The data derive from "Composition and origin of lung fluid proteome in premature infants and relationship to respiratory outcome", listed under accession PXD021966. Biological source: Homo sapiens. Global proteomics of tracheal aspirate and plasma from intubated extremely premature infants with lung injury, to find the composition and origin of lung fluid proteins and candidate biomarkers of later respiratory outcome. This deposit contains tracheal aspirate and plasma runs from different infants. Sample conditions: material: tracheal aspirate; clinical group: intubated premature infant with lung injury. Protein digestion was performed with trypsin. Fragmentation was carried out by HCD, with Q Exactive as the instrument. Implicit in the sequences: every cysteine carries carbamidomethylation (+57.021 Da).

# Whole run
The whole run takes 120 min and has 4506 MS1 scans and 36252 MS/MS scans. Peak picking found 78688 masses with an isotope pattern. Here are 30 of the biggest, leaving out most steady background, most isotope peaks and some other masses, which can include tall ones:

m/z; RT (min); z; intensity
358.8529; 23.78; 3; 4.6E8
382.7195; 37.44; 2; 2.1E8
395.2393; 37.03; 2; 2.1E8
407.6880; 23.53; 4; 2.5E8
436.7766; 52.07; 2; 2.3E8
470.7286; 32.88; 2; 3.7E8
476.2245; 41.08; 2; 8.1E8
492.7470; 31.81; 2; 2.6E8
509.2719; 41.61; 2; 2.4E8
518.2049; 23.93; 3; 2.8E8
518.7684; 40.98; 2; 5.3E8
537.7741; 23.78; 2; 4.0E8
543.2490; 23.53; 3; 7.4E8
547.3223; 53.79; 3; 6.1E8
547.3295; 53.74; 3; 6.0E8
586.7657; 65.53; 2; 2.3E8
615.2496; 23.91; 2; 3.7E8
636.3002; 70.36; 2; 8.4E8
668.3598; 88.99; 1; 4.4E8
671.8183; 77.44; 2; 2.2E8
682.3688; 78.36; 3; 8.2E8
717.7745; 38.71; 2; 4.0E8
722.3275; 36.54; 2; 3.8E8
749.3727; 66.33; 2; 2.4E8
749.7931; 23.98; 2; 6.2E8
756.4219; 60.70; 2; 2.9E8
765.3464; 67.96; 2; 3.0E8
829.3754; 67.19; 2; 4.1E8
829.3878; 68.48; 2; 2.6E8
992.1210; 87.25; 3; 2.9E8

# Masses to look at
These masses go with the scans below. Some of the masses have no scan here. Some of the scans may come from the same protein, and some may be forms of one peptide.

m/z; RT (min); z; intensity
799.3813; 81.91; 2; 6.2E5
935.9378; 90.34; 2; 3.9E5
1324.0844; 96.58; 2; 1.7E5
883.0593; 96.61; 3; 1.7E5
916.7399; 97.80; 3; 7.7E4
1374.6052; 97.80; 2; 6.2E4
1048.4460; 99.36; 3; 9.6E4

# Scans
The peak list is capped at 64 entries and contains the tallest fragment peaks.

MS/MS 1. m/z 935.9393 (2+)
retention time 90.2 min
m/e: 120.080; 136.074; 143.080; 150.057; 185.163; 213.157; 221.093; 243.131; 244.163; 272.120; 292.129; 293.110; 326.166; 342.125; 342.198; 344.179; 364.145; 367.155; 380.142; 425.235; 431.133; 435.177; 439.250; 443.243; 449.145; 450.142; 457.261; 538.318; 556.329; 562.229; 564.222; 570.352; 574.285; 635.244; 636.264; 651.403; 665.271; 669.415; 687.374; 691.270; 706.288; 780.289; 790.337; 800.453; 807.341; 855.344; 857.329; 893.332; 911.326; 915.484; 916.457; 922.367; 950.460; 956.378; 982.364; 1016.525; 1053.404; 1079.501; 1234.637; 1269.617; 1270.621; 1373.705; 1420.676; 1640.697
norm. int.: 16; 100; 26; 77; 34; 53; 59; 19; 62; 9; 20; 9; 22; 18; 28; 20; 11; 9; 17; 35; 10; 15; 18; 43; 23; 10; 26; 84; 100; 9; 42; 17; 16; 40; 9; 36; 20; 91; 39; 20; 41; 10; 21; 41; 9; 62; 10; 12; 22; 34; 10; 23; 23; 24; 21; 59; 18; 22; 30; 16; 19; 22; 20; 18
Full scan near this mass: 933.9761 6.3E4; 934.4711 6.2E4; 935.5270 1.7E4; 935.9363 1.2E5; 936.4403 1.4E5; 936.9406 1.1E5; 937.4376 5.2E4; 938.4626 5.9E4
Assignments: 556.329 (b5) | 136.074 (imm. Y) | 669.415 (b6) | 538.318 (b5-H2O) | 150.057 (y1) | 855.344 (y8) | 1016.525 (b9) | 221.093 (y2) | 213.157 (b2) | 443.243 (b4) | 564.222 (int PSSYE) | 800.453 (b7) | 651.403 (b6-H2O) | 425.235 (b4-H2O) | 185.163 (a2) | 915.484 (b8) | 342.198 (b3) | 457.261 (int IETL) | 143.080 (int AA) | 956.378 (y9) | 326.166 (int IET-H2O) | 292.129 (y3) | 344.179 (int IET) | 1270.621 (b12-H2O+i) | 243.131 (int IE) | 1053.404 (y10-H2O) | 1640.697 (y15-H2O) | 380.142 (int SYE) | 1269.617 (b12-H2O) | 364.145 (int YEA) | 272.120 (int PSS) | 293.110 (int YE)
Peptide: VIETLLMDTPSSYEAAM
Conf.: confident, 99%

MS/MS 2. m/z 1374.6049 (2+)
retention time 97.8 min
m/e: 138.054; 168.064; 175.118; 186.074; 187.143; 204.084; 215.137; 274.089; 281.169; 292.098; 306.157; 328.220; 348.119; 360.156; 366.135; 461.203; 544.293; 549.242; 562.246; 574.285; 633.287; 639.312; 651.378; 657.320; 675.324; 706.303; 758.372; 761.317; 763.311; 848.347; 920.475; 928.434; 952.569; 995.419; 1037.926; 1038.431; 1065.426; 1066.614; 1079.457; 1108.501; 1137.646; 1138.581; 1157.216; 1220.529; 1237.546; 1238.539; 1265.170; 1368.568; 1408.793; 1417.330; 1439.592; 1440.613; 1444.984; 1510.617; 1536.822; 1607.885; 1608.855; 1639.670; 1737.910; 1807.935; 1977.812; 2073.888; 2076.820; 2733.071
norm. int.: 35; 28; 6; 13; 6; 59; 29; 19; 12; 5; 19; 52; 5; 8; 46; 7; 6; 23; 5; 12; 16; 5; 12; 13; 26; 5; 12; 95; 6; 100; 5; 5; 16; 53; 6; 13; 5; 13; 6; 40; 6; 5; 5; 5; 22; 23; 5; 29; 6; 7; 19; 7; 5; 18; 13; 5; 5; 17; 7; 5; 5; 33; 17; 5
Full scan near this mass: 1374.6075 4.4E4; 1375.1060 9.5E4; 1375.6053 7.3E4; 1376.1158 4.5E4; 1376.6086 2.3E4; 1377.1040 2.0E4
Assignments: 848.347 (y7) | 761.317 (y6) | 995.419 (y8) | 328.220 (b3) | 1108.501 (y9) | 2073.888 (y18) | 1368.568 (y11) | 215.137 (b2) | 675.324 (b6) | 1238.539 (b11) | 549.242 (y4) | 1237.546 (y10) | 306.157 (y2) | 657.320 (b6-H2O) | 574.285 (b5) | 360.156 (int LMD) | 461.203 (int LMDT) | 175.118 (y1) | 187.143 (a2) | 1079.457 (y19-NH3^2) | 928.434 (b9-H2O) | 348.119 (int MDT) | 1220.529 (b11-H2O)
Peptide: TLLMDTPSSYEAAMELFSPDQDMR
Conf.: confident, 99%

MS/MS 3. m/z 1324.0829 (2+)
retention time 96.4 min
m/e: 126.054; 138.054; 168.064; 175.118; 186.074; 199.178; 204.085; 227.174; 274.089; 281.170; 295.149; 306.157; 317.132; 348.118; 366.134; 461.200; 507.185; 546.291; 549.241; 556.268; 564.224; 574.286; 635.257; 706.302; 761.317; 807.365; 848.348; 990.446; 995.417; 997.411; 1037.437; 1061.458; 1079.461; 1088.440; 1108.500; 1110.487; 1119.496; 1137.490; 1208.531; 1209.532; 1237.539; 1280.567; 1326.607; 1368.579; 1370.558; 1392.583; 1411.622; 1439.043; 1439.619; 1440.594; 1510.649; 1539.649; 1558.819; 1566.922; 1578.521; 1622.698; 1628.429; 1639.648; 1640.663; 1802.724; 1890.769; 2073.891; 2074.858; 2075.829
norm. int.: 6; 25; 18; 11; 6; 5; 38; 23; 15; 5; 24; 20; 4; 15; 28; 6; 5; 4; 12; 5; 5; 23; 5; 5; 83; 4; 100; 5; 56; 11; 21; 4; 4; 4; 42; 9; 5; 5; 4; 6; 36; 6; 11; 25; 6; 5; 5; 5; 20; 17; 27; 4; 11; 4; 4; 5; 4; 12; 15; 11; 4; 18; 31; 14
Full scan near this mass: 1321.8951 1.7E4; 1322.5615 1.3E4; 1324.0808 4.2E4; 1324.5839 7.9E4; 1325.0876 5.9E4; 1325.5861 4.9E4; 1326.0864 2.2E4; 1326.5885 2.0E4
Relative to scan 2, this peptide measures about 101.04 Da lighter. The peaks in common include that scan's y2, y4, y6, y7, y8, y9, y10 and y11. Shifted by that mass: scan 2's b3 to 227.174 (b2 here), b6 to 574.286 (b5 here).
Assignments: 848.348 (y7) | 761.317 (y6) | 995.417 (y8) | 1108.500 (y9) | 1237.539 (y10) | 1510.649 (y13) | 1368.579 (y11) | 574.286 (b5) | 227.174 (b2) | 1037.437 (y18^2) | 1439.619 (y12) | 306.157 (y2) | 348.118 (int MDT) | 549.241 (y4) | 175.118 (y1) | 461.200 (int LMDT) | 1209.532 (b11+i) | 199.178 (a2) | 635.257 (int PSSYEA) | 990.446 (b9-H2O) | 564.224 (int PSSYE) | 1119.496 (b10-H2O) | 1539.649 (b14) | 1208.531 (b11) | 546.291 (a5)
Peptide: LLMDTPSSYEAAMELFSPDQDMR
Conf.: confident, 99%

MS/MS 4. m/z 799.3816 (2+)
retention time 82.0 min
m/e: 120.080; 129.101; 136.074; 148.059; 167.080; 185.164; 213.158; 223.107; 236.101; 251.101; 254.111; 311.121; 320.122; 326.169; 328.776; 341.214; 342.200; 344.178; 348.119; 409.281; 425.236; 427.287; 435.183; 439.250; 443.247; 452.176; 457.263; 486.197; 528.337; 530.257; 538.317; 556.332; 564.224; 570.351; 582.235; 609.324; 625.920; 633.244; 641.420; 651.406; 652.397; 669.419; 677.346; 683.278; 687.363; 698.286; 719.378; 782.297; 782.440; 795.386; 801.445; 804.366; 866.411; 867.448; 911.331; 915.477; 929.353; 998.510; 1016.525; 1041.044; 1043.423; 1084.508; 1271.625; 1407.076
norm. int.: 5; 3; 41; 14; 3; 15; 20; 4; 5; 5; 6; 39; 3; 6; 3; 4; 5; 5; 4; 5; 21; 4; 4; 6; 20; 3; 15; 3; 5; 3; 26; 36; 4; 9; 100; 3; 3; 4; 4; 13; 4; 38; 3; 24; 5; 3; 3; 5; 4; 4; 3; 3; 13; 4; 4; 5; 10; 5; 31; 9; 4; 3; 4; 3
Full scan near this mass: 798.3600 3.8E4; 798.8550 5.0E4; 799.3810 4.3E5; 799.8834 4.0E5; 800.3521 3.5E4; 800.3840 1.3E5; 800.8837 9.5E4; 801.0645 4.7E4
Against scan 1, the neutral mass is about 273.12 Da lighter. The peaks in common include that scan's b2, b3, b4, b5, b6, b8 and b9. Moved by the same mass: that scan's y8 to 582.235 (y5 here), y9 to 683.278 (y6 here).
Assignments: 582.235 (y5) | 136.074 (imm. Y) | 311.121 (y2) | 669.419 (b6) | 556.332 (b5) | 1016.525 (b9) | 538.317 (b5-H2O) | 683.278 (y6) | 425.236 (b4-H2O) | 443.247 (b4) | 213.158 (b2) | 457.263 (int IETL) | 185.164 (a2) | 148.059 (y1) | 651.406 (b6-H2O) | 929.353 (y8) | 326.169 (int IET-H2O) | 251.101 (int SY) | 342.200 (b3) | 998.510 (b9-H2O) | 344.178 (int IET) | 528.337 (a5) | 915.477 (b8) | 223.107 (int SY-CO) | 782.440 (b7-H2O) | 911.331 (y8-H2O) | 348.119 (int MDT) | 641.420 (a6) | 564.224 (y5-H2O) | 435.183 (int PSSY)
Peptide: VIETLLMDTPSSYE
Conf.: confident, 99%

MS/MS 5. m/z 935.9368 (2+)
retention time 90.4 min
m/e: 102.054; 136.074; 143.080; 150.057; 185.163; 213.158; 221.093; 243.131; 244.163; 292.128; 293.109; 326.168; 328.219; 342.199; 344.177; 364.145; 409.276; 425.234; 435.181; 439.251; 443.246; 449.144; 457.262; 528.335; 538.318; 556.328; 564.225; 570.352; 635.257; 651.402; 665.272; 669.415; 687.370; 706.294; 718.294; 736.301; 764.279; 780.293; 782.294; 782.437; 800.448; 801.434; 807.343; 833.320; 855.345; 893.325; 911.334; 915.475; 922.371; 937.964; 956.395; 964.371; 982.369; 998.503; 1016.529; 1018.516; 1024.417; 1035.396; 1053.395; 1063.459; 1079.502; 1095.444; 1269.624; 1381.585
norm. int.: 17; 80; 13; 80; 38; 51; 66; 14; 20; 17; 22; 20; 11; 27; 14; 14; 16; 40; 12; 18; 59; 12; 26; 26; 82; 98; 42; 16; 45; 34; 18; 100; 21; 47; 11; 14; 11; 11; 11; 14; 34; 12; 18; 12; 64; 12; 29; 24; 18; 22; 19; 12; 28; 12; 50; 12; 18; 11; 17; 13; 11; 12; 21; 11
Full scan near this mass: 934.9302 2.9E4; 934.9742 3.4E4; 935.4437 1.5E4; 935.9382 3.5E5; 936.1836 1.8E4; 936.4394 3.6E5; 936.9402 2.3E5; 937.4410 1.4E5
Same precursor as scan 1 and at about the same time. The peaks in common include that scan's b7, b8, b9, y1, y2, y3, y8 and y9.
Assignments: 669.415 (b6) | 556.328 (b5) | 538.318 (b5-H2O) | 150.057 (y1) | 136.074 (imm. Y) | 221.093 (y2) | 855.345 (y8) | 443.246 (b4) | 213.158 (b2) | 1016.529 (b9) | 635.257 (int PSSYEA) | 564.225 (int PSSYE) | 425.234 (b4-H2O) | 185.163 (a2) | 651.402 (b6-H2O) | 800.448 (b7) | 342.199 (b3) | 528.335 (a5) | 457.262 (int IETL) | 915.475 (b8) | 293.109 (int YE) | 1269.624 (b12-H2O) | 326.168 (int IET-H2O) | 956.395 (y9) | 102.054 (imm. E) | 292.128 (y3) | 364.145 (int YEA) | 344.177 (int IET) | 782.437 (b7-H2O) | 243.131 (int IE) | 143.080 (int AA) | 435.181 (int PSSY) | 998.503 (b9-H2O) | 328.219 (int TLL)
Peptide: VIETLLMDTPSSYEAAM
Conf.: confident, 99%

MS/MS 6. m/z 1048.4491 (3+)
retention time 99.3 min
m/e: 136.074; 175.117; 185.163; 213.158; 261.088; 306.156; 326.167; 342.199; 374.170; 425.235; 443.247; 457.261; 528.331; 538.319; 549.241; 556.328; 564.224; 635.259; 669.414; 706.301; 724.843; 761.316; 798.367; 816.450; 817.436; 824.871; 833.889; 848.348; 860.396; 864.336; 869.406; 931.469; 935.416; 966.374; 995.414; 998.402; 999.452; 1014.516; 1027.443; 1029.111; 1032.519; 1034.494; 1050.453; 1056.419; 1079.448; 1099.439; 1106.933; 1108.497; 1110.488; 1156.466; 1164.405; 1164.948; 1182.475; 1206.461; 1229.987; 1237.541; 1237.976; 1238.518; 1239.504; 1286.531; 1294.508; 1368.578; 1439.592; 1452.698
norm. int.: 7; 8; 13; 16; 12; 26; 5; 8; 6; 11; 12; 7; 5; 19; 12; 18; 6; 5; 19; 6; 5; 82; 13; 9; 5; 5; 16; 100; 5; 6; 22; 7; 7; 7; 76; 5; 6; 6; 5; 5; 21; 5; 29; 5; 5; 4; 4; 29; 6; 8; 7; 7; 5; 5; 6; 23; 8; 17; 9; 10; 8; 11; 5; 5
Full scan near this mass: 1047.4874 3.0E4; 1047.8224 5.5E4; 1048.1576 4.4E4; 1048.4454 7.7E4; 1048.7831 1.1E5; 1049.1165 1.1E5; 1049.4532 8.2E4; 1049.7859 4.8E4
Assignments: no assignments
Peptide: no reliable match

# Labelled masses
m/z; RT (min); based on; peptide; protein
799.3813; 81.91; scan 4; VIETLLMDTPSSYE; SCGB1A1
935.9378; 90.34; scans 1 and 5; VIETLLMDTPSSYEAAM; SCGB1A1
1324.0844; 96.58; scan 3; LLMDTPSSYEAAMELFSPDQDMR; SCGB1A1
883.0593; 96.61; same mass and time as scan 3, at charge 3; LLMDTPSSYEAAMELFSPDQDMR; SCGB1A1
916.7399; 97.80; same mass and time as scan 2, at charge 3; TLLMDTPSSYEAAMELFSPDQDMR; SCGB1A1
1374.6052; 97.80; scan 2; TLLMDTPSSYEAAMELFSPDQDMR; SCGB1A1
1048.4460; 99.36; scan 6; not assigned; -

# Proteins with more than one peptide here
- Scans 1, 2, 3, 4 and 5: 4 peptides of Uteroglobin (SCGB1A1, P11684). These scans cover residues 30-56 of its 91 residues.